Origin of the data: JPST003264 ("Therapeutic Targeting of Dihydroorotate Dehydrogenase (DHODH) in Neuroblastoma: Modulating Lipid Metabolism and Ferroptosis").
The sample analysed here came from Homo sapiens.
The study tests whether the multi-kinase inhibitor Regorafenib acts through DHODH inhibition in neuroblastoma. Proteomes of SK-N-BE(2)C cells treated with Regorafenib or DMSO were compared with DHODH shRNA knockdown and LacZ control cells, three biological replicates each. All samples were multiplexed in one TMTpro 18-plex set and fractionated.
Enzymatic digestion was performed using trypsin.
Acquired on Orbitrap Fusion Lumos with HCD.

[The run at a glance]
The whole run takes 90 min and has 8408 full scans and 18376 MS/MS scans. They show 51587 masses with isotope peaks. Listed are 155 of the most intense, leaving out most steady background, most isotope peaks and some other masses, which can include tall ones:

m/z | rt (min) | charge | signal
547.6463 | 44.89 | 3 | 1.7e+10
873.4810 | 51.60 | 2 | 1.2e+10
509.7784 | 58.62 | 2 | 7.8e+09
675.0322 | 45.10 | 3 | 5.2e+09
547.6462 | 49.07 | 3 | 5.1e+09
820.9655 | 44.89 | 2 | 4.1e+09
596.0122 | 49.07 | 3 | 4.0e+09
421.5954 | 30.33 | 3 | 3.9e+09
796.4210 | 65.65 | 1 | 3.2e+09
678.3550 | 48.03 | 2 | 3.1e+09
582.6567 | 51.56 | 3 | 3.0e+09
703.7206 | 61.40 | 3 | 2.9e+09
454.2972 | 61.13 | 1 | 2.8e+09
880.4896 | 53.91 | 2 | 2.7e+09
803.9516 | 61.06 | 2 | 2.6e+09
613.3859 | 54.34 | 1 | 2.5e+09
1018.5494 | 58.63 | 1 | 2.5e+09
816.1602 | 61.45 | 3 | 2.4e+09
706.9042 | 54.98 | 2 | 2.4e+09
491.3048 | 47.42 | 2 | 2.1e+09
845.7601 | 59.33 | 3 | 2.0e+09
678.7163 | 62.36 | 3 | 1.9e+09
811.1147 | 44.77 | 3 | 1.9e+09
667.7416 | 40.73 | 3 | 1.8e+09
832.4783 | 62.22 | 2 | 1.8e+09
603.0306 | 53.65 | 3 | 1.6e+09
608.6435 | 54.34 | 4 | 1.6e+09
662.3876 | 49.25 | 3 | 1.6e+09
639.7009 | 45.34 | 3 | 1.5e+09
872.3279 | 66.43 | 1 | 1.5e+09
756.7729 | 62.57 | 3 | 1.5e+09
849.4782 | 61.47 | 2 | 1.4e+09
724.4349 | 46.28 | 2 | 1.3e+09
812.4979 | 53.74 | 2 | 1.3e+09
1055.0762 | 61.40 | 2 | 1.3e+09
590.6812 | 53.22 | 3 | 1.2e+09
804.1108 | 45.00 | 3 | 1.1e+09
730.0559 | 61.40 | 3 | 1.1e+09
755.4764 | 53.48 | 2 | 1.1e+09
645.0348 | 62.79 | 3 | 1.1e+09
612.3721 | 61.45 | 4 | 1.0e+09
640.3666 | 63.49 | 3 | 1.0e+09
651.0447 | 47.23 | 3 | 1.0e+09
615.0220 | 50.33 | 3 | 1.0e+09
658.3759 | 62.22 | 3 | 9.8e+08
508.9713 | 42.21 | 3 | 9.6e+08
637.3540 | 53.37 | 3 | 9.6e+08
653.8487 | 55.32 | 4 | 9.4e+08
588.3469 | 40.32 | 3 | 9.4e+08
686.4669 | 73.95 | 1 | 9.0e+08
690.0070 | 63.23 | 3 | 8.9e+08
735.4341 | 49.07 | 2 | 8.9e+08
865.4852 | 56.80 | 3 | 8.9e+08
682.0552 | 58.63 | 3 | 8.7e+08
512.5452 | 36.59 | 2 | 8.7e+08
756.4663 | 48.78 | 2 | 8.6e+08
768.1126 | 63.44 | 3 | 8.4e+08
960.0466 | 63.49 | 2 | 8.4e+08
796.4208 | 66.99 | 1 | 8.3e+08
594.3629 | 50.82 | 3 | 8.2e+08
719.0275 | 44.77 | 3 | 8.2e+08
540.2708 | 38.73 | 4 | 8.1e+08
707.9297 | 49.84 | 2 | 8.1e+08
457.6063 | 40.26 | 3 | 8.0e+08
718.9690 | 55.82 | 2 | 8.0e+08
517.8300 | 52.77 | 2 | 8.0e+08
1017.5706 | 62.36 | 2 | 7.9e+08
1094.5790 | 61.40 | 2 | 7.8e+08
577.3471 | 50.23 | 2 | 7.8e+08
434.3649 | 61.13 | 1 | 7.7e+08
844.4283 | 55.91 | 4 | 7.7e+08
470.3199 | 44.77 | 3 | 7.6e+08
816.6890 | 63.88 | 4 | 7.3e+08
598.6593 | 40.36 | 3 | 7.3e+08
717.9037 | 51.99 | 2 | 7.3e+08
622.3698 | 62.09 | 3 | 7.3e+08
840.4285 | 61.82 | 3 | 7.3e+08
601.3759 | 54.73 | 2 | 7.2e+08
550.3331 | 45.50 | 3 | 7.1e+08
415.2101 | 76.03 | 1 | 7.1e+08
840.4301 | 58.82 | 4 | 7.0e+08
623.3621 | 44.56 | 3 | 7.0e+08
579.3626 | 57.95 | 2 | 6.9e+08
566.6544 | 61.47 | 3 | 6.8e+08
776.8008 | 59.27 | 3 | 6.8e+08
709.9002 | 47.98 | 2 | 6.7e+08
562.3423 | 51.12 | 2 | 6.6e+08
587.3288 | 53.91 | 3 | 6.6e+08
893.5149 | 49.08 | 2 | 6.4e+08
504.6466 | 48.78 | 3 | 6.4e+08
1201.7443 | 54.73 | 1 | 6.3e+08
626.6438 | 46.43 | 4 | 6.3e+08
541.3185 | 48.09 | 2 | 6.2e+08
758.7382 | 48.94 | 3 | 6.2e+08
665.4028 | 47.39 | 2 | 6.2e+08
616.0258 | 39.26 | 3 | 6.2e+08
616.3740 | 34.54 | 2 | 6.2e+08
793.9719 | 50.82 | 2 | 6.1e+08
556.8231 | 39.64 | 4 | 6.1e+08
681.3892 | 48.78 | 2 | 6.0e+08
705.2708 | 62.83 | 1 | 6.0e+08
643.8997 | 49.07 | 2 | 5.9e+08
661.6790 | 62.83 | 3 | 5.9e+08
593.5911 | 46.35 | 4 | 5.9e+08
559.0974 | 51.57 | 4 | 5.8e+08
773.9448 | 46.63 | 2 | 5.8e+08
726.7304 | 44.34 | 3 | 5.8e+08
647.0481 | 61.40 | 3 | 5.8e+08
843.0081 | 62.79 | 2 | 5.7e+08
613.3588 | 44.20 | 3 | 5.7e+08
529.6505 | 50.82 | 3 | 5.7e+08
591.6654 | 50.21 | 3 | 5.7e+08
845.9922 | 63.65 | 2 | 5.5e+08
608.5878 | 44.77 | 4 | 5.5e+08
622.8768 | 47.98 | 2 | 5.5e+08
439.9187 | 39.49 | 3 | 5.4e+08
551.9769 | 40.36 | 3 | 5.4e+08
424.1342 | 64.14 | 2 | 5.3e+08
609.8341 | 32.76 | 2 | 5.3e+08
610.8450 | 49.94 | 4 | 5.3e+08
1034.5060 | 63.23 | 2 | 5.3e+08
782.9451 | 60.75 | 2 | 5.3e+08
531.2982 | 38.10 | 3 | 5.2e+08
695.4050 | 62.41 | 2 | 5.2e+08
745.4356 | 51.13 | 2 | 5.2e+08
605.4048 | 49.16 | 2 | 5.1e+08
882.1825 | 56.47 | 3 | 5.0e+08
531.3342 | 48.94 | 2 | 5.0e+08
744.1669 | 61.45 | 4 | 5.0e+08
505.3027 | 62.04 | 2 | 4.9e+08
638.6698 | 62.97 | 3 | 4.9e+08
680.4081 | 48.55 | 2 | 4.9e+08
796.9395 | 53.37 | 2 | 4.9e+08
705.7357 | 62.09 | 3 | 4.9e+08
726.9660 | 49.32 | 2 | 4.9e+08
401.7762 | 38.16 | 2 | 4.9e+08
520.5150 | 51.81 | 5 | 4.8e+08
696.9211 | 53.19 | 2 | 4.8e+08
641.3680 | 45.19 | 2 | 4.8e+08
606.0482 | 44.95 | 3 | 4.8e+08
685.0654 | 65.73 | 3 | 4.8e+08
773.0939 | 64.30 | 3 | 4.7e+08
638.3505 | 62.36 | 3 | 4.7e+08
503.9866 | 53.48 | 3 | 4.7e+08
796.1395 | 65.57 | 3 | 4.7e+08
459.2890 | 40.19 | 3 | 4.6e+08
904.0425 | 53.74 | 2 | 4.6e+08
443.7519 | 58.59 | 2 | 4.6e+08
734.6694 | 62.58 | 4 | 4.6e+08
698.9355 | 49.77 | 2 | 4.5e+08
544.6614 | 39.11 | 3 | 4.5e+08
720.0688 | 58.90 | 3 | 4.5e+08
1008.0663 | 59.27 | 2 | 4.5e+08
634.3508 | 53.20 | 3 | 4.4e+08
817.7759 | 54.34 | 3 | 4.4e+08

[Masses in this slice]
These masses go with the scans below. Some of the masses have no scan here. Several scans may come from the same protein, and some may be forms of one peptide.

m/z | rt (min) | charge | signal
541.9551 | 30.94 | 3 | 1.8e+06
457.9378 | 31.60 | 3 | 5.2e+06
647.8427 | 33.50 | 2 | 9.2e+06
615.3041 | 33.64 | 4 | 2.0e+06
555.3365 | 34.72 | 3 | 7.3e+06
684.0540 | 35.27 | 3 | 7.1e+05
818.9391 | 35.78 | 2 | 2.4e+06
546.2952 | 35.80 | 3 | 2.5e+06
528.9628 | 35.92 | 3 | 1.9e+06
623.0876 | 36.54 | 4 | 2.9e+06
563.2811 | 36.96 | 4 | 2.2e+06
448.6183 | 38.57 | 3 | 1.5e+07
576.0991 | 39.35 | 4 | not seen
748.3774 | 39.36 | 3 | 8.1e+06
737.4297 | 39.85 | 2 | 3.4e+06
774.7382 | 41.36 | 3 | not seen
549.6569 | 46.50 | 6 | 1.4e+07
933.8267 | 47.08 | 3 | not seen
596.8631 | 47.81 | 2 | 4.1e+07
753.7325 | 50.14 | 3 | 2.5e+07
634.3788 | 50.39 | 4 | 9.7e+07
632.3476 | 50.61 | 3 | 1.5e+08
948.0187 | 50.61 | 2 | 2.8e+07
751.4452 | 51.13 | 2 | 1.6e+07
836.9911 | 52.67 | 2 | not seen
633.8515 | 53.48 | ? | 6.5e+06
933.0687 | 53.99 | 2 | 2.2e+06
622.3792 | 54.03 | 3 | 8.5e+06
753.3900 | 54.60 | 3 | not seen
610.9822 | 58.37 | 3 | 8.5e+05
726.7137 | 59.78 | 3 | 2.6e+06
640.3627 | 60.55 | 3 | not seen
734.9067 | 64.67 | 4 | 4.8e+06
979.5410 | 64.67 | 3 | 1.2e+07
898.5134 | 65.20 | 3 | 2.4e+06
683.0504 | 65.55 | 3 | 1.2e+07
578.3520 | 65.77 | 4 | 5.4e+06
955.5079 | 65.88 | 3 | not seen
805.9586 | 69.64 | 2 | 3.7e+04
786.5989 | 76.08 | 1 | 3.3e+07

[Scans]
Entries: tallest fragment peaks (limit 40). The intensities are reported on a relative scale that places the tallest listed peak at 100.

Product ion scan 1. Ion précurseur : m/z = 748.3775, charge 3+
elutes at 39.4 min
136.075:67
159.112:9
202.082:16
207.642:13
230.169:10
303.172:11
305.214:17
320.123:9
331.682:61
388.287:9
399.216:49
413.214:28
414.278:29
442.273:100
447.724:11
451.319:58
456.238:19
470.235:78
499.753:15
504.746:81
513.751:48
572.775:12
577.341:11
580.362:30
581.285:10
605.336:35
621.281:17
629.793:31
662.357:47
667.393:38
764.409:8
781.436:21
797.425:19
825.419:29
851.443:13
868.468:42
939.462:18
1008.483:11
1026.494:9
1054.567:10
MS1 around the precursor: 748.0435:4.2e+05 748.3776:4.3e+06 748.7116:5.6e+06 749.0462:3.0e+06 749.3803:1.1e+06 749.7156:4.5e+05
Matched peaks:
m/z 442.273: b1
m/z 504.746: b6-H2O++
m/z 470.235: b5++
m/z 136.075: imm(Y)
m/z 331.682: b3++
m/z 451.319: y1
m/z 513.751: b6++
m/z 662.357: b3
m/z 868.468: y5
m/z 667.393: y3
m/z 605.336: b2
m/z 629.793: b8-H2O++
m/z 580.362: y2
m/z 825.419: b4
m/z 414.278: a1
m/z 413.214: b4++
m/z 781.436: y4
m/z 797.425: a4
m/z 939.462: b5
m/z 305.214: whole tag
m/z 202.082: int. NS
m/z 851.443: y5-NH3
m/z 577.341: a2
m/z 303.172: b2++
m/z 1008.483: b6-H2O
m/z 1054.567: y7
m/z 1026.494: b6
m/z 764.409: y4-NH3
Best candidate: [+304.2071]-HYGYNSYSVSNSEK[+304.2071]
Posterior probability: 0.99

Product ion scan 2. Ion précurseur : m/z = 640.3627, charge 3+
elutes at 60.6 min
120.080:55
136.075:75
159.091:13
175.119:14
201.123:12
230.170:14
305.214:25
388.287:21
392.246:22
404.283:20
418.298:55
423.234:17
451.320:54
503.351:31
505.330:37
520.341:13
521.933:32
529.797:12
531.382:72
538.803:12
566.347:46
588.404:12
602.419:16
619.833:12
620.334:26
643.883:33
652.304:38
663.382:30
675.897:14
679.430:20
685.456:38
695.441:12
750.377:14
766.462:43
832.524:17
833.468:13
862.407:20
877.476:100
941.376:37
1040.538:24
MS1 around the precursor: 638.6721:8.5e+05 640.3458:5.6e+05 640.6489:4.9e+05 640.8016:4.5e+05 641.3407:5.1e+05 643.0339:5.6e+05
Matched peaks:
m/z 877.476: b5
m/z 136.075: imm(Y)
m/z 451.320: y1
m/z 566.347: y2
m/z 766.462: y4
m/z 503.351: b2
m/z 663.382: b3
m/z 305.214: whole tag
m/z 1040.538: b6
m/z 404.283: b1
m/z 679.430: y3
m/z 201.123: int. IS
Best candidate: [+304.2071]-VVC[+57.0215]VDYISLDK[+304.2071]
Posterior probability: 0.99

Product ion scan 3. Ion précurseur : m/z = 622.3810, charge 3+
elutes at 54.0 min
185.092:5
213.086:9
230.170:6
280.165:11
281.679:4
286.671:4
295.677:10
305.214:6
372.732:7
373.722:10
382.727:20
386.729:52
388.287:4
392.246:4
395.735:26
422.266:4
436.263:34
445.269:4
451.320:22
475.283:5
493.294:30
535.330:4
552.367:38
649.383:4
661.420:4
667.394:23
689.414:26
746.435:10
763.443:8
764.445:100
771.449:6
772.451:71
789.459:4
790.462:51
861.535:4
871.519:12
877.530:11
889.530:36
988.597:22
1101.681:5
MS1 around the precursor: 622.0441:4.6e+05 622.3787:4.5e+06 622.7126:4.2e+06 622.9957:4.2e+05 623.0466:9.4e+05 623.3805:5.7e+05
Matched peaks:
m/z 764.445: y4
m/z 772.451: b5-H2O
m/z 790.462: b5
m/z 552.367: y2
m/z 889.530: b6
m/z 493.294: b2
m/z 689.414: b4
m/z 667.394: y3
m/z 988.597: b7
m/z 451.320: y1
m/z 382.727: y4++
m/z 871.519: b6-H2O
m/z 877.530: y5
m/z 746.435: y4-H2O
m/z 373.722: y4-H2O++
m/z 213.086: int. PD
m/z 305.214: whole tag
m/z 475.283: b2-H2O
m/z 185.092: int. PD-CO
m/z 1101.681: b8
m/z 649.383: y3-H2O
m/z 392.246: b1
m/z 861.535: a6
m/z 661.420: a4
Best candidate: [+304.2071]-STPVTVVLPDTK[+304.2071]
Posterior probability: 0.99

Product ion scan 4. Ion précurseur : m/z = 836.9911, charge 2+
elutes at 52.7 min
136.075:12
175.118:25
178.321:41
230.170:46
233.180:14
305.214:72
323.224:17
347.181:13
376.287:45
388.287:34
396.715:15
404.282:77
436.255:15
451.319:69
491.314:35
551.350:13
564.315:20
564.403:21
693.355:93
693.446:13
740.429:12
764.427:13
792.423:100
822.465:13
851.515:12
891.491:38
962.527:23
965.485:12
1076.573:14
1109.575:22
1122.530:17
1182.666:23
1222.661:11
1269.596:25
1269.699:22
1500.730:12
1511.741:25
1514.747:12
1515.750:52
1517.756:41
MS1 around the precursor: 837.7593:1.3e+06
Matched peaks:
m/z 404.282: b1
m/z 305.214: whole tag
m/z 451.319: y1
m/z 376.287: a1
m/z 891.491: b6-H2O
m/z 491.314: b2
m/z 1182.666: y8
m/z 962.527: b7-H2O
m/z 1269.699: y9
m/z 1109.575: b8
m/z 564.403: y2
m/z 693.446: y3
m/z 822.465: b5
m/z 851.515: y5
m/z 1222.661: b9
Best candidate: [+304.2071]-VSPSFSAELK[+304.2071]
Posterior probability: 0.99

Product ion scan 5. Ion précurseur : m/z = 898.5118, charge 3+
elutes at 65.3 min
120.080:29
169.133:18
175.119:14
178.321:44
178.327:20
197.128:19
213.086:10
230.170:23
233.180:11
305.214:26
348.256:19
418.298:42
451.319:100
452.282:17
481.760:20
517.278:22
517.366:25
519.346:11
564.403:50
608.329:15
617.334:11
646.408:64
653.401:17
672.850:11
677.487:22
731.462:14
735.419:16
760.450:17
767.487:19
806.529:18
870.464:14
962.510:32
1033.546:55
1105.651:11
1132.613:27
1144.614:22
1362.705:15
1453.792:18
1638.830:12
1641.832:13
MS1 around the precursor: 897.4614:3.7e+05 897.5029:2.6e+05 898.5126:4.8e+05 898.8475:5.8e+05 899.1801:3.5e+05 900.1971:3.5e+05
Matched peaks:
m/z 451.319: y1
m/z 646.408: b3
m/z 1033.546: b7
m/z 564.403: y2
m/z 418.298: b1
m/z 962.510: b6
m/z 1132.613: b8
m/z 305.214: whole tag
m/z 517.366: b2
m/z 677.487: y3
m/z 806.529: y4
m/z 760.450: b4
m/z 1362.705: b10
m/z 1105.651: y7
Best candidate: [+304.2071]-IVENSDAVTEILNNAELLK[+304.2071]
Posterior probability: 0.99

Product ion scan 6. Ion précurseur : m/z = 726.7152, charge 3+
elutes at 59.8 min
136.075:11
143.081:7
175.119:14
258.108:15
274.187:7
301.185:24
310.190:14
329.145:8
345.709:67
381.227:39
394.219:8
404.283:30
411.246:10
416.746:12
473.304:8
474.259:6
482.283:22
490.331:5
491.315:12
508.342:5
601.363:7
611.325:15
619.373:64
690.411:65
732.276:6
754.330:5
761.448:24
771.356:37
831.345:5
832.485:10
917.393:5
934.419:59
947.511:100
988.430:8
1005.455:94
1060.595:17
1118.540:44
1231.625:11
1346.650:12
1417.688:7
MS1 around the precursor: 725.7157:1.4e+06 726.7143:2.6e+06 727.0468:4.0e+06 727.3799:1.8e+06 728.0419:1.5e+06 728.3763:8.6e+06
Matched peaks:
m/z 947.511: b7
m/z 1005.455: y8
m/z 690.411: b4
m/z 619.373: b3
m/z 934.419: y7
m/z 1118.540: y9
m/z 771.356: y6
m/z 404.283: b1
m/z 761.448: b5
m/z 482.283: y4
m/z 1060.595: b8
m/z 258.108: int. AAD
m/z 611.325: y5
m/z 175.119: y1
m/z 491.315: b2
m/z 1346.650: y11
m/z 1231.625: y10
m/z 136.075: imm(Y)
m/z 832.485: b6
m/z 411.246: y3
m/z 394.219: y3-NH3
m/z 473.304: b2-H2O
m/z 329.145: int. AAAD
m/z 988.430: y8-NH3
m/z 274.187: y2
m/z 1417.688: y12
m/z 143.081: int. AA
m/z 601.363: b3-H2O
m/z 917.393: y7-NH3
m/z 754.330: y6-NH3
Best candidate: [+304.2071]-VSQAAADLLAYC[+57.0215]EAHVR
Posterior probability: 0.99

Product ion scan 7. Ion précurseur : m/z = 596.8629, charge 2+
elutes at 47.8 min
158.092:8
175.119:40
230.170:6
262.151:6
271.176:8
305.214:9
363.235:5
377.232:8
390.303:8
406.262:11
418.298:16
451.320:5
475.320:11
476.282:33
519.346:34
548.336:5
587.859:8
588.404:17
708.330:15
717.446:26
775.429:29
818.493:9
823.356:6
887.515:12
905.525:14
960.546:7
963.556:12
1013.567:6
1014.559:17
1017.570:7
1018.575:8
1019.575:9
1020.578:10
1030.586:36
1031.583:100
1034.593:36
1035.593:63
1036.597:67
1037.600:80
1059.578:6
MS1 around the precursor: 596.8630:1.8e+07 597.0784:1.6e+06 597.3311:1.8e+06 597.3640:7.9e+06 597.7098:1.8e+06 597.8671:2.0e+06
Matched peaks:
m/z 175.119: y1
m/z 476.282: y4
m/z 775.429: y7
m/z 717.446: b4
m/z 588.404: b3
m/z 418.298: b1
m/z 905.525: b6
m/z 887.515: b6-H2O
m/z 475.320: b2
m/z 305.214: whole tag
m/z 818.493: b5
m/z 158.092: y1-NH3
m/z 587.859: precursor-H2O++
m/z 271.176: y2-NH3
m/z 390.303: a1
Best candidate: [+304.2071]-IGLETSLR
Posterior probability: 0.99

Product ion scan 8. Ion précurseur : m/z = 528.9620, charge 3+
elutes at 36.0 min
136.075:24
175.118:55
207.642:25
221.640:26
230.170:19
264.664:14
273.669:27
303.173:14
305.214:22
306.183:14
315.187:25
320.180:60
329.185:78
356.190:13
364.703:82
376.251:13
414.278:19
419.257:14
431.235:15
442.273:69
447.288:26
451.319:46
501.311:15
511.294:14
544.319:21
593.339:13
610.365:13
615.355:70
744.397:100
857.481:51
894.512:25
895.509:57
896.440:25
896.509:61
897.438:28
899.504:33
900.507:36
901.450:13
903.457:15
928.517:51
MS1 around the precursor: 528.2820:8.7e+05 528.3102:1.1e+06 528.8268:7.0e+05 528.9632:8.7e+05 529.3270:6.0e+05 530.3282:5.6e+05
Matched peaks:
m/z 744.397: y6
m/z 364.703: b4++
m/z 329.185: b3++
m/z 615.355: y5
m/z 442.273: b1
m/z 320.180: b3-H2O++
m/z 175.118: y1
m/z 857.481: y7
m/z 928.517: y8
m/z 221.640: b1++
m/z 305.214: whole tag
m/z 544.319: y4
m/z 414.278: a1
m/z 501.311: a2
m/z 431.235: y3
m/z 511.294: b2-H2O
m/z 356.190: b4-NH3++
Best candidate: [+304.2071]-HSQALEALQQR
Posterior probability: 0.99

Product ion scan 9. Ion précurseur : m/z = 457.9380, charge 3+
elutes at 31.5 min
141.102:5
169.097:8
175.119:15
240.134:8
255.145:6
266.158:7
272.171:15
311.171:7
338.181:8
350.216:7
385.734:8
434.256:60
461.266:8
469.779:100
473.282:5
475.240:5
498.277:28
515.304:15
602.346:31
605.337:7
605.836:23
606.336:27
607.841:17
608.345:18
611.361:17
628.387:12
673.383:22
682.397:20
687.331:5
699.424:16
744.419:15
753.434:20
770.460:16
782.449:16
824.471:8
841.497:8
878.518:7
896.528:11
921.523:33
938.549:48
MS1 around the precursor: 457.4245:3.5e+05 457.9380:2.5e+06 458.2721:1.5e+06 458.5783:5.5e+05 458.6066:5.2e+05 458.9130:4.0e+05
Matched peaks:
m/z 469.779: y9++
m/z 434.256: b1
m/z 938.549: y9
m/z 921.523: y9-NH3
m/z 602.346: b3
m/z 498.277: y4-NH3
m/z 673.383: b4
m/z 682.397: y6-NH3
m/z 753.434: y7-NH3
m/z 611.361: y5-NH3
m/z 770.460: y7
m/z 699.424: y6
m/z 515.304: y4
m/z 272.171: y2
m/z 175.119: y1
m/z 744.419: b5
m/z 628.387: y5
m/z 824.471: y8-NH3
m/z 841.497: y8
m/z 240.134: int. PAA
m/z 385.734: y7++
m/z 169.097: int. PA
m/z 461.266: y9-NH3++
m/z 311.171: int. PAAA
m/z 350.216: y6++
m/z 255.145: y2-NH3
m/z 141.102: int. PA-CO
Best candidate: [+304.2071]-EPAAAISRPR
Posterior probability: 0.99

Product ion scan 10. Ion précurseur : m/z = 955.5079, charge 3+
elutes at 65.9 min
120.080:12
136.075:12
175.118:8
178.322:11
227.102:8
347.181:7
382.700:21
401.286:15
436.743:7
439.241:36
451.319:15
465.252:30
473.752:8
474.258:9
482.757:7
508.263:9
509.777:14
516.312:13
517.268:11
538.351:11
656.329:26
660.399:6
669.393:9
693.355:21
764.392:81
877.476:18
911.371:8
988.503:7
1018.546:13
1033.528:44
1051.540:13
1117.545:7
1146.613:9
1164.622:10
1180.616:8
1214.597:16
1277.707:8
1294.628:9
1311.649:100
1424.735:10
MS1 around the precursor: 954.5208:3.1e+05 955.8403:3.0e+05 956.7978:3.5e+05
Matched peaks:
m/z 1311.649: y11
m/z 764.392: b4
m/z 1033.528: b7-H2O
m/z 656.329: y11++
m/z 693.355: b3
m/z 877.476: b5
m/z 1214.597: y10
m/z 401.286: y3
m/z 1051.540: b7
m/z 516.312: y4
m/z 136.075: imm(Y)
m/z 1164.622: b8
m/z 1424.735: y12
m/z 1146.613: b8-H2O
m/z 1294.628: y11-NH3
m/z 1277.707: b9
m/z 175.118: y1
m/z 227.102: int. PE
m/z 988.503: y8
m/z 1117.545: y9
Best candidate: [+304.2071]-C[+57.0215]LDAISSLLYLPPEQQTDDLLR
Posterior probability: 0.99

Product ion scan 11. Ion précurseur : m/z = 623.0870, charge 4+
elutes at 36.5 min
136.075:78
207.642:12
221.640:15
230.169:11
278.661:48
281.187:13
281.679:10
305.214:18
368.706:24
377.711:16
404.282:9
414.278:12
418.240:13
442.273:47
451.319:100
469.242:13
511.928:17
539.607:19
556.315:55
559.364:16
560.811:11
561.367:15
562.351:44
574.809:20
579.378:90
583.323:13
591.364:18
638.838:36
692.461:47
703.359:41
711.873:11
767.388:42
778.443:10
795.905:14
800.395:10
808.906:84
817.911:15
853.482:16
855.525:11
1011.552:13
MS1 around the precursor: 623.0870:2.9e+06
Matched peaks:
m/z 451.319: y1
m/z 579.378: y2
m/z 808.906: b12-H2O++
m/z 136.075: imm(Y)
m/z 556.315: b2
m/z 278.661: b2++
m/z 442.273: b1
m/z 692.461: y3
m/z 562.351: y2-NH3
m/z 767.388: b11++
m/z 703.359: b10++
m/z 638.838: b9++
m/z 368.706: b4-H2O++
m/z 574.809: b8++
m/z 305.214: whole tag
m/z 511.928: b11+++
m/z 377.711: b4++
m/z 853.482: b5
m/z 817.911: b12++
m/z 221.640: b1++
m/z 561.367: y2-H2O
m/z 469.242: b10+++
m/z 418.240: b5-H2O++
m/z 1011.552: b7
m/z 414.278: a1
m/z 855.525: y4
m/z 281.679: y2-NH3++
Best candidate: [+304.2071]-HNPTVTGHQEQTYLQK[+304.2071]
Posterior probability: 0.99

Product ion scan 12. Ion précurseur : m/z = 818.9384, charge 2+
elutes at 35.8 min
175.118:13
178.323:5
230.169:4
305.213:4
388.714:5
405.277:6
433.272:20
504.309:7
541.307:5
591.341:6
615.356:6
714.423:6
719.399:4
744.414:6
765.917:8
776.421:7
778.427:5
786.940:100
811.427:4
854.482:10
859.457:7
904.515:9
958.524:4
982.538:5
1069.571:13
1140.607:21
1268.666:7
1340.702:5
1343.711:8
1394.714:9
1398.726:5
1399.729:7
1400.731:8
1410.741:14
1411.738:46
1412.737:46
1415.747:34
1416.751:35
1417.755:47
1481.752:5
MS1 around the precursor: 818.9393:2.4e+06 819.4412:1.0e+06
Matched peaks:
m/z 786.940: precursor-CH4SO++
m/z 1140.607: y12-CH4SO
m/z 433.272: b1
m/z 1069.571: y11-CH4SO
m/z 175.118: y1
m/z 854.482: y9-CH4SO
m/z 504.309: b2
m/z 859.457: b6-CH4SO
m/z 776.421: b5
m/z 405.277: a1
m/z 615.356: y6
m/z 714.423: y7
m/z 591.341: b3
m/z 982.538: y10-CH4SO
m/z 541.307: y5-NH3
m/z 958.524: b7-CH4SO
m/z 305.213: whole tag
m/z 719.399: b4
Best candidate: [+304.2071]-QASQGM[+15.9949]VGQLAAR
Posterior probability: 0.90

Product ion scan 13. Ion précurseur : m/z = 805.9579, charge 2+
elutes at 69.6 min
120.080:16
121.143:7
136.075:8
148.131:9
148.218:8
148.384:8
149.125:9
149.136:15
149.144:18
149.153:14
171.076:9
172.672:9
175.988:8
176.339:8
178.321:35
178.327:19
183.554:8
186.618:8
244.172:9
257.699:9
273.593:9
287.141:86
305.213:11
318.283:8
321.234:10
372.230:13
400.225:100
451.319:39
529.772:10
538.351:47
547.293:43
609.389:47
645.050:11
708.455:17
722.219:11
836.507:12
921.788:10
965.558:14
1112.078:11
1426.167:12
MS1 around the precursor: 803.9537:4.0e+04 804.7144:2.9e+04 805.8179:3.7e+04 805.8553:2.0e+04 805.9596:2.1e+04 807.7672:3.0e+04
Matched peaks:
m/z 400.225: b3
m/z 287.141: b2
m/z 538.351: y2
m/z 609.389: y3
m/z 547.293: b4
m/z 451.319: y1
m/z 708.455: y4
m/z 120.080: imm(F)
m/z 965.558: y6
m/z 372.230: a3
m/z 836.507: y5
m/z 305.213: whole tag
Best candidate: [+42.0106]-MLLFVEQVASK[+304.2071]
Posterior probability: 0.99

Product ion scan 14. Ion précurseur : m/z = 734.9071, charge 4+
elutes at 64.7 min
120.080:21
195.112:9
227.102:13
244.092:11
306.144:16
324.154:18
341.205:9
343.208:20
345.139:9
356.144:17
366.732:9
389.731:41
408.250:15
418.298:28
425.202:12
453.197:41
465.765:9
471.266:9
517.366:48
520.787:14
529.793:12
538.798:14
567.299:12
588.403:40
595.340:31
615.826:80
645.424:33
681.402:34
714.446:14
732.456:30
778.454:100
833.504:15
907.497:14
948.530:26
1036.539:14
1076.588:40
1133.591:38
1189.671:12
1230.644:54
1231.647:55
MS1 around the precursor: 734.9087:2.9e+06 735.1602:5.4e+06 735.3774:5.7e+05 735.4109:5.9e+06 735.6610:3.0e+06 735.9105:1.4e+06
Matched peaks:
m/z 778.454: y7
m/z 615.826: y11++
m/z 1231.647: y11 isotope
m/z 1230.644: y11
m/z 517.366: b2
m/z 453.197: int. PPEE
m/z 389.731: y7++
m/z 588.403: b3
m/z 1076.588: b8
m/z 1133.591: y10
m/z 681.402: y6
m/z 645.424: b4
m/z 732.456: b5
m/z 418.298: b1
m/z 948.530: b7
m/z 120.080: imm(F)
m/z 343.208: y3
m/z 324.154: int. PPE
m/z 356.144: int. PEE
m/z 306.144: int. SAF
m/z 833.504: b6
m/z 907.497: y8
m/z 1036.539: y9
m/z 714.446: b5-H2O
m/z 227.102: int. PE
m/z 567.299: y10++
m/z 1189.671: b9
m/z 244.092: int. DQ
m/z 471.266: y4
m/z 341.205: y6++
m/z 345.139: int. TDQ
m/z 195.112: int. PP
Best candidate: [+304.2071]-LVAGSTDQLLSAFVPPEEPPLQPAR
Posterior probability: 0.99

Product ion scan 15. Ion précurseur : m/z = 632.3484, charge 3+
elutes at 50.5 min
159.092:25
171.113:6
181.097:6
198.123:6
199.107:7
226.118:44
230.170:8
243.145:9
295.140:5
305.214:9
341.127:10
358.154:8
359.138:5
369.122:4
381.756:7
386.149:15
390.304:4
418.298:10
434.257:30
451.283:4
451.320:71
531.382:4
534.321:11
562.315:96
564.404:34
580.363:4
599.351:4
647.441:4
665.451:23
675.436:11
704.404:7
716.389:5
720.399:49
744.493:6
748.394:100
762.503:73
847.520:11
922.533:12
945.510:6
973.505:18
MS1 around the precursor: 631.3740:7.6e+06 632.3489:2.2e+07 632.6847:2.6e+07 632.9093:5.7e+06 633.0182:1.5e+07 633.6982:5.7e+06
Matched peaks:
m/z 748.394: b3
m/z 562.315: b2
m/z 762.503: y4
m/z 451.320: y1
m/z 720.399: a3
m/z 226.118: int. PQ
m/z 564.404: y2
m/z 434.257: b1
m/z 159.092: imm(W)
m/z 665.451: y3
m/z 973.505: b5
m/z 386.149: int. PQC[+57.0215]
m/z 922.533: y5
m/z 534.321: a2
m/z 341.127: int. C[+57.0215]PT-H2O
m/z 305.214: whole tag
m/z 381.756: y4++
m/z 199.107: int. PT
m/z 171.113: int. PT-CO
m/z 744.493: y4-H2O
m/z 181.097: int. PT-H2O
m/z 198.123: int. PQ-CO
m/z 945.510: a5
m/z 359.138: int. C[+57.0215]PT
m/z 647.441: y3-H2O
Best candidate: [+304.2071]-EQWPQC[+57.0215]PTIK[+304.2071]
Posterior probability: 0.99

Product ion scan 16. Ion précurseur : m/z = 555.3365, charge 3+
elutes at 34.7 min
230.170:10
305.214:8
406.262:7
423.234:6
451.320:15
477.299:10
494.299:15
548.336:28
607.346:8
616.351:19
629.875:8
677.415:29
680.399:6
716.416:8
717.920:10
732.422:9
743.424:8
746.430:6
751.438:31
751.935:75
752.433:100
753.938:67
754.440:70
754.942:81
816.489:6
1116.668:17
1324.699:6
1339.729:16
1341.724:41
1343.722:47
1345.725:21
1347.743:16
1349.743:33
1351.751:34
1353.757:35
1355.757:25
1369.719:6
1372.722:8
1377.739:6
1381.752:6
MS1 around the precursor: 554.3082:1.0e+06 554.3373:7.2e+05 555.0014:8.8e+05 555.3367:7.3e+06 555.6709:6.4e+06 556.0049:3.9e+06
Matched peaks:
m/z 677.415: y3
m/z 548.336: b3
m/z 1116.668: y7
m/z 451.320: y1
m/z 494.299: b7++
m/z 477.299: b2
m/z 732.422: b5
m/z 607.346: b9++
m/z 305.214: whole tag
m/z 629.875: y9++
m/z 406.262: b1
m/z 816.489: y4-NH3
Best candidate: [+304.2071]-TAAPSVRPEK[+304.2071]
Posterior probability: 0.99

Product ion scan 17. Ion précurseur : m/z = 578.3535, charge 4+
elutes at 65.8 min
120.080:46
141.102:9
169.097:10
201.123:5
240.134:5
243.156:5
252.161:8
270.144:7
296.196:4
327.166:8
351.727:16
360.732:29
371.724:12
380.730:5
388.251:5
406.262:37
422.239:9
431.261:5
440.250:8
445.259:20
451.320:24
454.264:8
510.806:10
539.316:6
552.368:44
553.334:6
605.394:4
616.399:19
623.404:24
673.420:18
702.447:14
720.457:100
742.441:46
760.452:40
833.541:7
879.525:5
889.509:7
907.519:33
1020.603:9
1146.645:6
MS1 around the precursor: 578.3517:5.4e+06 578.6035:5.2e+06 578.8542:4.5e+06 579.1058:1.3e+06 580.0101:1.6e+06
Matched peaks:
m/z 720.457: y4
m/z 742.441: b5-H2O
m/z 120.080: imm(F)
m/z 552.368: y2
m/z 760.452: b5
m/z 406.262: b1
m/z 907.519: b6
m/z 360.732: y4++
m/z 623.404: y3
m/z 451.320: y1
m/z 616.399: b3
m/z 673.420: b4
m/z 351.727: y4-H2O++
m/z 702.447: y11++
m/z 169.097: int. PA
m/z 141.102: int. PA-CO
m/z 1020.603: b7
m/z 833.541: y5
m/z 270.144: int. PAT
m/z 889.509: b6-H2O
m/z 1146.645: b9-H2O
m/z 879.525: a6
m/z 201.123: int. SL
m/z 605.394: y3-H2O
Best candidate: [+304.2071]-TPIGSFLGSLSLLPATK[+304.2071]
Posterior probability: 0.99

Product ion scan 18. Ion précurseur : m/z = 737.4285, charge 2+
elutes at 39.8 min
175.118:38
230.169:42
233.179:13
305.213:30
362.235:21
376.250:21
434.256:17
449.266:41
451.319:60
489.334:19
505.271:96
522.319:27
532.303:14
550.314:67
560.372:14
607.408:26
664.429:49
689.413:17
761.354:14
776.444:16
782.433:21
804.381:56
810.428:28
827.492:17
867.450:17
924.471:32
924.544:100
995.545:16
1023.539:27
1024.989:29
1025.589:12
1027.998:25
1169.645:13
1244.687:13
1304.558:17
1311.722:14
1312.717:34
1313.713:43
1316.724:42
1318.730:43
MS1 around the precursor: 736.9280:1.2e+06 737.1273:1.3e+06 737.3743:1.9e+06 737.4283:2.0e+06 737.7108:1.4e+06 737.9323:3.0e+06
Matched peaks:
m/z 924.544: y6
m/z 550.314: b3
m/z 451.319: y1
m/z 664.429: y4
m/z 449.266: b2
m/z 924.471: b7
m/z 305.213: whole tag
m/z 810.428: b5
m/z 522.319: a3
m/z 1023.539: b8
m/z 607.408: y3
m/z 362.235: b1
m/z 782.433: a5
m/z 827.492: y5
m/z 867.450: b6
m/z 995.545: a8
m/z 532.303: b3-H2O
m/z 1025.589: y7
Best candidate: [+304.2071]-GSTPYGGVK[+304.2071]
Posterior probability: 0.99
Looks chimeric with: [+304.2071]-AIAESLNSC[+57.0215]RPSDASATR/3 at m/z 737.38, with y1 175.118, b2 489.334, y5 505.271, b3 560.372, b4 689.413, b5 776.444, y8 804.381

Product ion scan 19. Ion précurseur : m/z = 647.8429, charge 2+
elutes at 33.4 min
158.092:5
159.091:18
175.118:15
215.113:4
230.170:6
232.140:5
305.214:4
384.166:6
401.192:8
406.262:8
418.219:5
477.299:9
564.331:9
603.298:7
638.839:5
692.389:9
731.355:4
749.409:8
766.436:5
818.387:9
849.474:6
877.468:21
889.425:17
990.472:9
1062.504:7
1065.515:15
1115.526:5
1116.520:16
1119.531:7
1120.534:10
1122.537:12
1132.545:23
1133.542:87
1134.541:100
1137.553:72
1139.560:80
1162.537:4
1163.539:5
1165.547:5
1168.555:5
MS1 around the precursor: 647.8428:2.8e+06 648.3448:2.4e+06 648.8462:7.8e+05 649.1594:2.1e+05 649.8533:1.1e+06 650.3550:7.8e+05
Matched peaks:
m/z 877.468: b6
m/z 159.091: imm(W)
m/z 889.425: y8
m/z 175.118: y1
m/z 818.387: y7
m/z 477.299: b2
m/z 564.331: b3
m/z 692.389: b4
m/z 401.192: y3-NH3
m/z 749.409: b5
m/z 406.262: b1
m/z 603.298: y5
m/z 849.474: a6
m/z 638.839: precursor-H2O++
m/z 158.092: y1-NH3
m/z 418.219: y3
m/z 232.140: y2
m/z 731.355: y6
m/z 215.113: y2-NH3
m/z 305.214: whole tag
Best candidate: [+304.2071]-TASQGQWGR
Posterior probability: 0.99

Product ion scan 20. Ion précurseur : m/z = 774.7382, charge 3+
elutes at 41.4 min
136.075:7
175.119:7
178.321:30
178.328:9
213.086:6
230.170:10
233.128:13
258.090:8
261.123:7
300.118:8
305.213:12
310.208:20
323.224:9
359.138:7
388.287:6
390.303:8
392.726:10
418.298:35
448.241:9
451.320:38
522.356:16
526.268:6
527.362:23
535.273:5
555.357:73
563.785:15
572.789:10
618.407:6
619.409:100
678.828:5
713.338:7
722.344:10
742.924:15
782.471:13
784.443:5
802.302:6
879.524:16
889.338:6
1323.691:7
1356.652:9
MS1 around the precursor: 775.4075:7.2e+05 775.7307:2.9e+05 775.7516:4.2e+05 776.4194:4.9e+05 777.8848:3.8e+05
Matched peaks:
m/z 619.409: y3
m/z 555.357: b2
m/z 451.320: y1
m/z 418.298: b1
m/z 527.362: a2
m/z 310.208: y3++
m/z 522.356: y2
m/z 879.524: y5
m/z 563.785: b8-H2O++
m/z 233.128: int. PY-CO
m/z 782.471: y4
m/z 305.213: whole tag
m/z 572.789: b8++
m/z 722.344: b11++
m/z 1356.652: b10
m/z 448.241: b5-H2O++
m/z 390.303: a1
m/z 258.090: int. PC[+57.0215]
m/z 300.118: int. PDS
m/z 261.123: int. PY
m/z 713.338: b11-H2O++
m/z 136.075: imm(Y)
m/z 359.138: int. PC[+57.0215]T
m/z 213.086: int. PD
m/z 535.273: b7-H2O++
m/z 678.828: b10++
Best candidate: [+304.2071]-LHPC[+57.0215]TSSGPDSPYPAK[+304.2071]
Posterior probability: 0.99

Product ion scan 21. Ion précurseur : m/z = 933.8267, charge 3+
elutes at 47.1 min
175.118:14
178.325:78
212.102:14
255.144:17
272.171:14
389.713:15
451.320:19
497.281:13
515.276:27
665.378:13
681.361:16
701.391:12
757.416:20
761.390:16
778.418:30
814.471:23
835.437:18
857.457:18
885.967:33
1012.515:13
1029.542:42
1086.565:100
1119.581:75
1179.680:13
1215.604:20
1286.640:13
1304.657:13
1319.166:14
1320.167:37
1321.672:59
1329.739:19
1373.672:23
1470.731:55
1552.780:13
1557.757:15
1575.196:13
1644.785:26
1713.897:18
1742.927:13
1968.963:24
Matched peaks:
m/z 1086.565: y12
m/z 1119.581: y23++
m/z 1470.731: y16
m/z 1029.542: y11
m/z 885.967: b15++
m/z 778.418: y8
m/z 515.276: y11++
m/z 1644.785: y18
m/z 1968.963: y21
m/z 814.471: b5-NH3
m/z 1373.672: y15
m/z 1215.604: y13
m/z 757.416: b12++
m/z 1329.739: b10
m/z 1713.897: b14
m/z 835.437: y9
m/z 857.457: b14++
m/z 255.144: y2-NH3
m/z 761.390: y8-NH3
m/z 681.361: y7
m/z 389.713: y8++
m/z 1557.757: y17
m/z 272.171: y2
m/z 175.118: y1
m/z 212.102: int. PN
m/z 665.378: b10++
m/z 1286.640: y14
m/z 1304.657: b25-NH3++
m/z 497.281: y5
m/z 1012.515: y11-NH3
m/z 701.391: b4-NH3
Best candidate: [+304.2071]-AADRLPNLSSPSAEGPPGPPSGPAPR
Posterior probability: 0.99

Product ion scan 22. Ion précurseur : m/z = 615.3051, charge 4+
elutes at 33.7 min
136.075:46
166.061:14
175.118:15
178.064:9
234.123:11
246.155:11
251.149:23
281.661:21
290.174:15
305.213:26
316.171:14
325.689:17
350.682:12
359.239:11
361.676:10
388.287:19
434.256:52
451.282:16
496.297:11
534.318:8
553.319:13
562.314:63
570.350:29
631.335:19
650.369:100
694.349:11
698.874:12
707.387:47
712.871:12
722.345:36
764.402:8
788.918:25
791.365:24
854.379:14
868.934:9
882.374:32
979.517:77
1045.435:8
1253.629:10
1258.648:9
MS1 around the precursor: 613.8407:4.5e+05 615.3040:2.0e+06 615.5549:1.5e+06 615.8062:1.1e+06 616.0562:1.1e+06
Matched peaks:
m/z 650.369: y6
m/z 562.314: b2
m/z 434.256: b1
m/z 707.387: y10++
m/z 136.075: imm(Y)
m/z 722.345: b3
m/z 882.374: b4
m/z 570.350: y8++
m/z 305.213: whole tag
m/z 788.918: y11++
m/z 251.149: int. HL
m/z 325.689: y6++
m/z 175.118: y1
m/z 854.379: a4
m/z 553.319: y5
m/z 698.874: y10-NH3++
m/z 694.349: a3
m/z 496.297: y4
m/z 359.239: y3
m/z 246.155: y2
m/z 868.934: y12++
m/z 534.318: a2
m/z 1045.435: b5
m/z 764.402: int. NC[+57.0215]GK[+304.2071]
Best candidate: [+304.2071]-EQC[+57.0215]C[+57.0215]YNC[+57.0215]GK[+304.2071]PGHLAR
Posterior probability: 0.99

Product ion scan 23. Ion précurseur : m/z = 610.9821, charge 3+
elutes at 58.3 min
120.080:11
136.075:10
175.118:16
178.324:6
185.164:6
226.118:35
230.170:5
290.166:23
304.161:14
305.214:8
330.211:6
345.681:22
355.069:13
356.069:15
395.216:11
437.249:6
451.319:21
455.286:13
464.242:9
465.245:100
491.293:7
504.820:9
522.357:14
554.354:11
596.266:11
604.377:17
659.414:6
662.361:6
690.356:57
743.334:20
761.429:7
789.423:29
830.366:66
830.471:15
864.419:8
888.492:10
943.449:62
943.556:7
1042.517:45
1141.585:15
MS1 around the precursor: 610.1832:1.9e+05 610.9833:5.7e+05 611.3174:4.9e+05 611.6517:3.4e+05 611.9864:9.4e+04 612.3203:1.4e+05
Matched peaks:
m/z 465.245: b1
m/z 830.366: y6
m/z 943.449: y7
m/z 690.356: b3
m/z 1042.517: y8
m/z 226.118: int. PQ
m/z 789.423: b4
m/z 743.334: y5
m/z 175.118: y1
m/z 1141.585: y9
m/z 304.161: y2
m/z 120.080: imm(F)
m/z 596.266: y4
m/z 136.075: imm(Y)
m/z 888.492: b5
m/z 305.214: whole tag
m/z 761.429: a4
m/z 662.361: a3
m/z 437.249: a1
Best candidate: [+304.2071]-C[+57.0215]PQVVISFYEER
Posterior probability: 0.99

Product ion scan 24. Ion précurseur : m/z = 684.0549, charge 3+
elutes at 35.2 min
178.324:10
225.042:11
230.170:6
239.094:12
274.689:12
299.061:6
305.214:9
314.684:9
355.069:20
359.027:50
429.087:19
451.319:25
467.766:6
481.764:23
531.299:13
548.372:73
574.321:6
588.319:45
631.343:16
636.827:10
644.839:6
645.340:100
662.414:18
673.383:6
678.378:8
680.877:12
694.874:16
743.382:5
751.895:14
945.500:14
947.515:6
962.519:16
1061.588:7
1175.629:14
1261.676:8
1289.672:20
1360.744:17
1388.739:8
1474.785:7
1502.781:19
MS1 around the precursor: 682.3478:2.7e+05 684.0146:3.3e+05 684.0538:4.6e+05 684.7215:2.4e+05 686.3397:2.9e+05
Matched peaks:
m/z 645.340: b9++
m/z 548.372: y2
m/z 588.319: b8++
m/z 451.319: y1
m/z 481.764: b6++
m/z 1289.672: b9
m/z 1502.781: b11
m/z 662.414: y3
m/z 1360.744: a10
m/z 962.519: b6
m/z 694.874: b10++
m/z 751.895: b11++
m/z 1175.629: b8
m/z 945.500: b6-NH3
m/z 531.299: b7++
m/z 274.689: y2++
m/z 636.827: b9-NH3++
m/z 305.214: whole tag
m/z 1261.676: a9
m/z 678.378: precursor-NH3+++
m/z 1388.739: b10
m/z 1061.588: b7
m/z 1474.785: y11-H2O
m/z 743.382: b11-NH3++
Best candidate: [+304.2071]-RPSTSEVNNVNPK[+304.2071]
Posterior probability: 0.99

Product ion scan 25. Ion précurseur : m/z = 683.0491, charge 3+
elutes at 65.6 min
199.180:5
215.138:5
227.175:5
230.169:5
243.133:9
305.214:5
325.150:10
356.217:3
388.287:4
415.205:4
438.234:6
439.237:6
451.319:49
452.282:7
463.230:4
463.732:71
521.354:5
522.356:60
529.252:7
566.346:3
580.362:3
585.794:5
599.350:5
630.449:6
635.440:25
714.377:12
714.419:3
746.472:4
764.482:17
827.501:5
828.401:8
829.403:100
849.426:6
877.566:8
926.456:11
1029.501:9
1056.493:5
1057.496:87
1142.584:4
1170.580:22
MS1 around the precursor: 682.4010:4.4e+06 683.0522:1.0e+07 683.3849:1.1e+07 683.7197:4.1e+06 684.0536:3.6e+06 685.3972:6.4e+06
Matched peaks:
m/z 829.403: b4
m/z 1057.496: b6
m/z 522.356: y2
m/z 451.319: y1
m/z 635.440: y3
m/z 1170.580: b7
m/z 764.482: y4
m/z 714.377: b3
m/z 926.456: b5
m/z 1029.501: a6
m/z 243.133: int. LE
m/z 877.566: y5
m/z 452.282: b1
m/z 227.175: int. LL
m/z 305.214: whole tag
m/z 215.138: int. LE-CO
m/z 599.350: b2
m/z 199.180: int. LL-CO
m/z 746.472: y4-H2O
m/z 1142.584: a7
m/z 356.217: int. LLE
Best candidate: [+304.2071]-FFDDPMLLELAK[+304.2071]
Posterior probability: 0.99

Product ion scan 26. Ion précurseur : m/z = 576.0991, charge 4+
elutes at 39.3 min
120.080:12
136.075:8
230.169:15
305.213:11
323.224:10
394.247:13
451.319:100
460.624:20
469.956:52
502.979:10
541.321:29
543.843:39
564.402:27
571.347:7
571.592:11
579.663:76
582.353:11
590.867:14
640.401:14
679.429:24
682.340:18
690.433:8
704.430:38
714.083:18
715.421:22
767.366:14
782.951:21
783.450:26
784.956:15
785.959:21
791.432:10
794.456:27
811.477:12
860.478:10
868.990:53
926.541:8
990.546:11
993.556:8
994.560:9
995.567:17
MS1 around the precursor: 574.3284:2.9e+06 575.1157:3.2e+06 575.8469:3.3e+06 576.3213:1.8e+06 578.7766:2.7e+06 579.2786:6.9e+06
Matched peaks:
m/z 451.319: y1
m/z 579.663: b10+++
m/z 868.990: b10++
m/z 469.956: b7+++
m/z 704.430: b7++
m/z 541.321: b9+++
m/z 564.402: y2
m/z 794.456: y4
m/z 679.429: y3
m/z 640.401: b6++
m/z 590.867: b5++
m/z 394.247: b5+++
m/z 811.477: b9++
m/z 582.353: b5-NH3++
m/z 571.592: precursor-NH3++++
m/z 305.213: whole tag
m/z 860.478: b10-NH3++
m/z 502.979: b8+++
m/z 571.347: precursor-H2O++++
Best candidate: [+304.2071]-RK[+304.2071]GTEVQVDDIK[+304.2071] with an M+1 precursor
Posterior probability: 0.99

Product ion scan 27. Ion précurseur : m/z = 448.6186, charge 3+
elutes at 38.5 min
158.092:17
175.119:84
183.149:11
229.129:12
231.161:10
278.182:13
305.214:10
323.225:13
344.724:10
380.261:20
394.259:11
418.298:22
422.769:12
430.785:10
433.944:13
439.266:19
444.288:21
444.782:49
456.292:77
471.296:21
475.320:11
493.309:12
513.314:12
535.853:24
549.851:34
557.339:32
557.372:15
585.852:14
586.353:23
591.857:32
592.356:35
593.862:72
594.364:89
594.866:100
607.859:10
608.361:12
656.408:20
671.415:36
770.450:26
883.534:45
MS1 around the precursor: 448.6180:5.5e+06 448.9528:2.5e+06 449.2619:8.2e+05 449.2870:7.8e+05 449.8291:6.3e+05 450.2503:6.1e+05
Matched peaks:
m/z 175.119: y1
m/z 456.292: y4
m/z 444.782: b5++
m/z 883.534: y8
m/z 671.415: b3-NH3
m/z 549.851: b7++
m/z 557.339: y5
m/z 770.450: y7
m/z 656.408: y6
m/z 439.266: y4-NH3
m/z 158.092: y1-NH3
m/z 557.372: b2-NH3
m/z 229.129: y2-NH3
m/z 493.309: b6++
m/z 394.259: b4++
m/z 305.214: whole tag
m/z 344.724: b3++
m/z 231.161: b1++
Best candidate: [+304.2071]-RLNVTPLAR
Posterior probability: 0.99

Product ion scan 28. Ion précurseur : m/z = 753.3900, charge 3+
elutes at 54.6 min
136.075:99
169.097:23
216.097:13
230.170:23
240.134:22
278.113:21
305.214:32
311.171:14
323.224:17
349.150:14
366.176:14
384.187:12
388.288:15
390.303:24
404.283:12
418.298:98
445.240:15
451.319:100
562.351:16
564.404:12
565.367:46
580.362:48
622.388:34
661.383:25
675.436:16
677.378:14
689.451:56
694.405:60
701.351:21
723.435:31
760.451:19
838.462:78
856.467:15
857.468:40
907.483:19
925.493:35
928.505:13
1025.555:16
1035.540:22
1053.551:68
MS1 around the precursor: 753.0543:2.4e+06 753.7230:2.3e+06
Matched peaks:
m/z 451.319: y1
m/z 136.075: imm(Y)
m/z 418.298: b1
m/z 838.462: b5
m/z 1053.551: b7
m/z 694.405: y3
m/z 580.362: y2
m/z 565.367: b2
m/z 857.468: y4
m/z 925.493: b6
m/z 622.388: b3
m/z 305.214: whole tag
m/z 723.435: b4
m/z 390.303: a1
m/z 1035.540: b7-H2O
m/z 278.113: int. YN
m/z 907.483: b6-H2O
m/z 1025.555: a7
m/z 562.351: y2-H2O
m/z 677.378: y3-NH3
m/z 349.150: int. YNA
m/z 928.505: y5
m/z 216.097: int. SQ
Best candidate: [+304.2071]-IFGTDSQYNAYNEK[+304.2071]
Posterior probability: 0.99

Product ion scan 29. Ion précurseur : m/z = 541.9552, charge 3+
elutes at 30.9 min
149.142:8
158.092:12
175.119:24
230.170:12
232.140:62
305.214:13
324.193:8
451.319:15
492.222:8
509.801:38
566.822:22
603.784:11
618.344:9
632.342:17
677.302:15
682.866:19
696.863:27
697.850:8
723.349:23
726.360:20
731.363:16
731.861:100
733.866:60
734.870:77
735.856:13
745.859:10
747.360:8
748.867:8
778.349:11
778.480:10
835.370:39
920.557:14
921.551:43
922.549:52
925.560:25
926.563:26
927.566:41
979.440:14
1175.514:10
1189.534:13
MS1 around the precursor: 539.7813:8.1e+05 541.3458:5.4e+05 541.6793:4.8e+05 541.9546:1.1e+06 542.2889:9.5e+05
Matched peaks:
m/z 232.140: y2
m/z 835.370: y8
m/z 696.863: b11++
m/z 175.119: y1
m/z 566.822: b9++
m/z 632.342: b10++
m/z 677.302: y6
m/z 305.214: whole tag
m/z 1189.534: y12-NH3
m/z 158.092: y1-NH3
m/z 603.784: y12++
m/z 778.349: y7
m/z 492.222: y4
Best candidate: [+304.2071]-LGSGR[+14.0157]GTGQMEGR
Posterior probability: 0.85

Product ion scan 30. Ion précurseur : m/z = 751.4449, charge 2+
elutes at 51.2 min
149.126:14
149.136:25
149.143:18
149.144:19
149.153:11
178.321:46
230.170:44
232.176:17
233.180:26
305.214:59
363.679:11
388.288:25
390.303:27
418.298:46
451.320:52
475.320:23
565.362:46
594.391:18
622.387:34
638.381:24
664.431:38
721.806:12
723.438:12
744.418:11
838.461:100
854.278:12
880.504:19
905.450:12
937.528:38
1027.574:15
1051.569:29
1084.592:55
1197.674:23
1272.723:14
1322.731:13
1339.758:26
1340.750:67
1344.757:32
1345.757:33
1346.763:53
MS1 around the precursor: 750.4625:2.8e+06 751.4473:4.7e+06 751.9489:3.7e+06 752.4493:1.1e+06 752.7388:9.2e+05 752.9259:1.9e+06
Matched peaks:
m/z 838.461: b5
m/z 305.214: whole tag
m/z 1084.592: y7
m/z 451.320: y1
m/z 418.298: b1
m/z 565.362: y2
m/z 937.528: b6
m/z 664.431: y3
m/z 622.387: b3
m/z 1051.569: b7
m/z 390.303: a1
m/z 475.320: b2
m/z 880.504: y5
m/z 594.391: a3
m/z 1027.574: y6
m/z 723.438: b4
Best candidate: [+304.2071]-LGFTDVNK[+304.2071]
Posterior probability: 0.99

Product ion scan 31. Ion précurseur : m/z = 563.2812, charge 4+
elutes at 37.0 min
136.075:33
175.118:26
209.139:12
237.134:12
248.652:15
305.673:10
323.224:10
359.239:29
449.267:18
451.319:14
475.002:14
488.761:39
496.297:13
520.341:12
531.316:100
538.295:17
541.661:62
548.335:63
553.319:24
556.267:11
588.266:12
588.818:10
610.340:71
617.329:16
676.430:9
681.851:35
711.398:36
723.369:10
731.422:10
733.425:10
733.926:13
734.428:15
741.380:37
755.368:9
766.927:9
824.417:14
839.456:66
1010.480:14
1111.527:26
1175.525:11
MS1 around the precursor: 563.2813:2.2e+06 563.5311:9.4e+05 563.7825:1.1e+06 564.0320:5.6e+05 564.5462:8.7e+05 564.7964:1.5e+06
Matched peaks:
m/z 610.340: y6
m/z 839.456: b5
m/z 548.335: b3
m/z 488.761: b6++
m/z 741.380: y7
m/z 711.398: b4
m/z 681.851: b10++
m/z 136.075: imm(Y)
m/z 359.239: y3
m/z 1111.527: y11-CH4SO
m/z 175.118: y1
m/z 553.319: y5
m/z 449.267: b2
m/z 538.295: b7++
m/z 617.329: b9++
m/z 248.652: y4++
m/z 1010.480: y10-CH4SO
m/z 824.417: y8-CH4SO
m/z 496.297: y4
m/z 588.266: y11++
m/z 237.134: int. HV
m/z 520.341: a3
m/z 209.139: int. HV-CO
m/z 1175.525: y11
m/z 556.267: y11-CH4SO++
m/z 588.818: b8++
m/z 305.673: y6++
m/z 755.368: b11++
Best candidate: [+304.2071]-SGVYQHVTGEM[+15.9949]MGGHAIR
Posterior probability: 0.99

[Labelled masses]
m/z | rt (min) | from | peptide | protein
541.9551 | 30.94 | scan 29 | [+304.2071]-LGSGR[+14.0157]GTGQMEGR | G3BP2
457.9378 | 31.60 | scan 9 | [+304.2071]-EPAAAISRPR | DBNL
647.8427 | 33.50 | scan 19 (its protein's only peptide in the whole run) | [+304.2071]-TASQGQWGR | DHCR7 (rests on one peptide)
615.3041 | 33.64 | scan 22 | [+304.2071]-EQC[+57.0215]C[+57.0215]YNC[+57.0215]GK[+304.2071]PGHLAR | CNBP
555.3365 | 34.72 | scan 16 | [+304.2071]-TAAPSVRPEK[+304.2071] | BOP1
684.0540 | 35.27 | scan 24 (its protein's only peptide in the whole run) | [+304.2071]-RPSTSEVNNVNPK[+304.2071] | ZNF280D (rests on one peptide)
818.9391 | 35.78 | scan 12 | [+304.2071]-QASQGM[+15.9949]VGQLAAR | RUVBL2
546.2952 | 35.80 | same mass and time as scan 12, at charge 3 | [+304.2071]-QASQGM[+15.9949]VGQLAAR | RUVBL2
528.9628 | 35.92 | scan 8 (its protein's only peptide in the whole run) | [+304.2071]-HSQALEALQQR | PCNT (rests on one peptide)
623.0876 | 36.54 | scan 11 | [+304.2071]-HNPTVTGHQEQTYLQK[+304.2071] | LARP4
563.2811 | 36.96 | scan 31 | [+304.2071]-SGVYQHVTGEM[+15.9949]MGGHAIR | CTSB
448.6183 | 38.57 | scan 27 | [+304.2071]-RLNVTPLAR | ACAT1
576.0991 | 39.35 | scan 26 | [+304.2071]-RK[+304.2071]GTEVQVDDIK[+304.2071] with an M+1 precursor | RUVBL2
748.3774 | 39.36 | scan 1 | [+304.2071]-HYGYNSYSVSNSEK[+304.2071] | CTSB
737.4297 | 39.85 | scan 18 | [+304.2071]-GSTPYGGVK[+304.2071] | ACAT1
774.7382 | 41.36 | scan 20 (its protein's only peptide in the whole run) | [+304.2071]-LHPC[+57.0215]TSSGPDSPYPAK[+304.2071] | MYO19 (rests on one peptide)
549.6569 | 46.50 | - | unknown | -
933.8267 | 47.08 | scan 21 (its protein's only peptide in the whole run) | [+304.2071]-AADRLPNLSSPSAEGPPGPPSGPAPR | TOM1 (rests on one peptide)
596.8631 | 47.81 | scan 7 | [+304.2071]-IGLETSLR | RUVBL2
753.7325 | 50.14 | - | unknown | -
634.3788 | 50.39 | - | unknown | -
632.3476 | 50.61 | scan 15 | [+304.2071]-EQWPQC[+57.0215]PTIK[+304.2071] | CTSB
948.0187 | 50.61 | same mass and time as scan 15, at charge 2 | [+304.2071]-EQWPQC[+57.0215]PTIK[+304.2071] | CTSB
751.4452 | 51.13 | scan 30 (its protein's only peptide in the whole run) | [+304.2071]-LGFTDVNK[+304.2071] | TM9SF4 (rests on one peptide)
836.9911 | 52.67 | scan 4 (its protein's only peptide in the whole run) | [+304.2071]-VSPSFSAELK[+304.2071] | ORC2 (rests on one peptide)
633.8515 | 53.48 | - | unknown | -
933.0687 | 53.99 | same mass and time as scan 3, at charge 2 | [+304.2071]-STPVTVVLPDTK[+304.2071] | EFTUD2
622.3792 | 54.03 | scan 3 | [+304.2071]-STPVTVVLPDTK[+304.2071] | EFTUD2
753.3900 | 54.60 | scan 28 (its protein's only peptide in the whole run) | [+304.2071]-IFGTDSQYNAYNEK[+304.2071] | MSMO1 (rests on one peptide)
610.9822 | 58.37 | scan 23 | [+304.2071]-C[+57.0215]PQVVISFYEER | CBX1
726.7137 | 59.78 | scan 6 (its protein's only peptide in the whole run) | [+304.2071]-VSQAAADLLAYC[+57.0215]EAHVR | GNG4 (rests on one peptide)
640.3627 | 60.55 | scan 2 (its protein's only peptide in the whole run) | [+304.2071]-VVC[+57.0215]VDYISLDK[+304.2071] | ARID4B (rests on one peptide)
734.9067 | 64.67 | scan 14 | [+304.2071]-LVAGSTDQLLSAFVPPEEPPLQPAR | BOP1
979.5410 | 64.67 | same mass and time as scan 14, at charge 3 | [+304.2071]-LVAGSTDQLLSAFVPPEEPPLQPAR | BOP1
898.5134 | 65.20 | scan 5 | [+304.2071]-IVENSDAVTEILNNAELLK[+304.2071] | PSMD5
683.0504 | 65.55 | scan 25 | [+304.2071]-FFDDPMLLELAK[+304.2071] | EFTUD2
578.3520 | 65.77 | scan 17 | [+304.2071]-TPIGSFLGSLSLLPATK[+304.2071] | ACAT1
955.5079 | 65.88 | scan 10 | [+304.2071]-C[+57.0215]LDAISSLLYLPPEQQTDDLLR | PSMD5
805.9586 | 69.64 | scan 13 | [+42.0106]-MLLFVEQVASK[+304.2071] | LARP4
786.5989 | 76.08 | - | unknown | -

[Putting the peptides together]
- Scans 1, 15 and 31: 3 peptides of Cathepsin B (CTSB, P07858). These scans cover residues 88-97, 224-237 and 264-281 of its 339 residues.
- Scans 3 and 25: 2 peptides of 116 kDa U5 small nuclear ribonucleoprotein component (EFTUD2, Q15029). These scans cover residues 183-194 and 952-963 of its 972 residues.
- Scans 5 and 10: 2 peptides of 26S proteasome non-ATPase regulatory subunit 5 (PSMD5, Q16401). These scans cover residues 110-128 and 361-382 of its 504 residues.
- Scans 7, 12 and 26: 3 peptides of RuvB-like 2 (RUVBL2, Q9Y230). These scans cover residues 41-53, 393-400 and 416-427 of its 463 residues.
- Scans 11 and 13: 2 peptides of La-related protein 4 (LARP4, Q71RC2). These scans cover residues 1-11 and 413-428 of its 724 residues.
- Scans 14 and 16: 2 peptides of Ribosome biogenesis protein BOP1 (BOP1, Q14137). These scans cover residues 10-19 and 490-514 of its 746 residues.
- Scans 17, 18 and 27: 3 peptides of Acetyl-CoA acetyltransferase, mitochondrial (ACAT1, P24752). These scans cover residues 50-66, 166-174 and 303-311 of its 427 residues.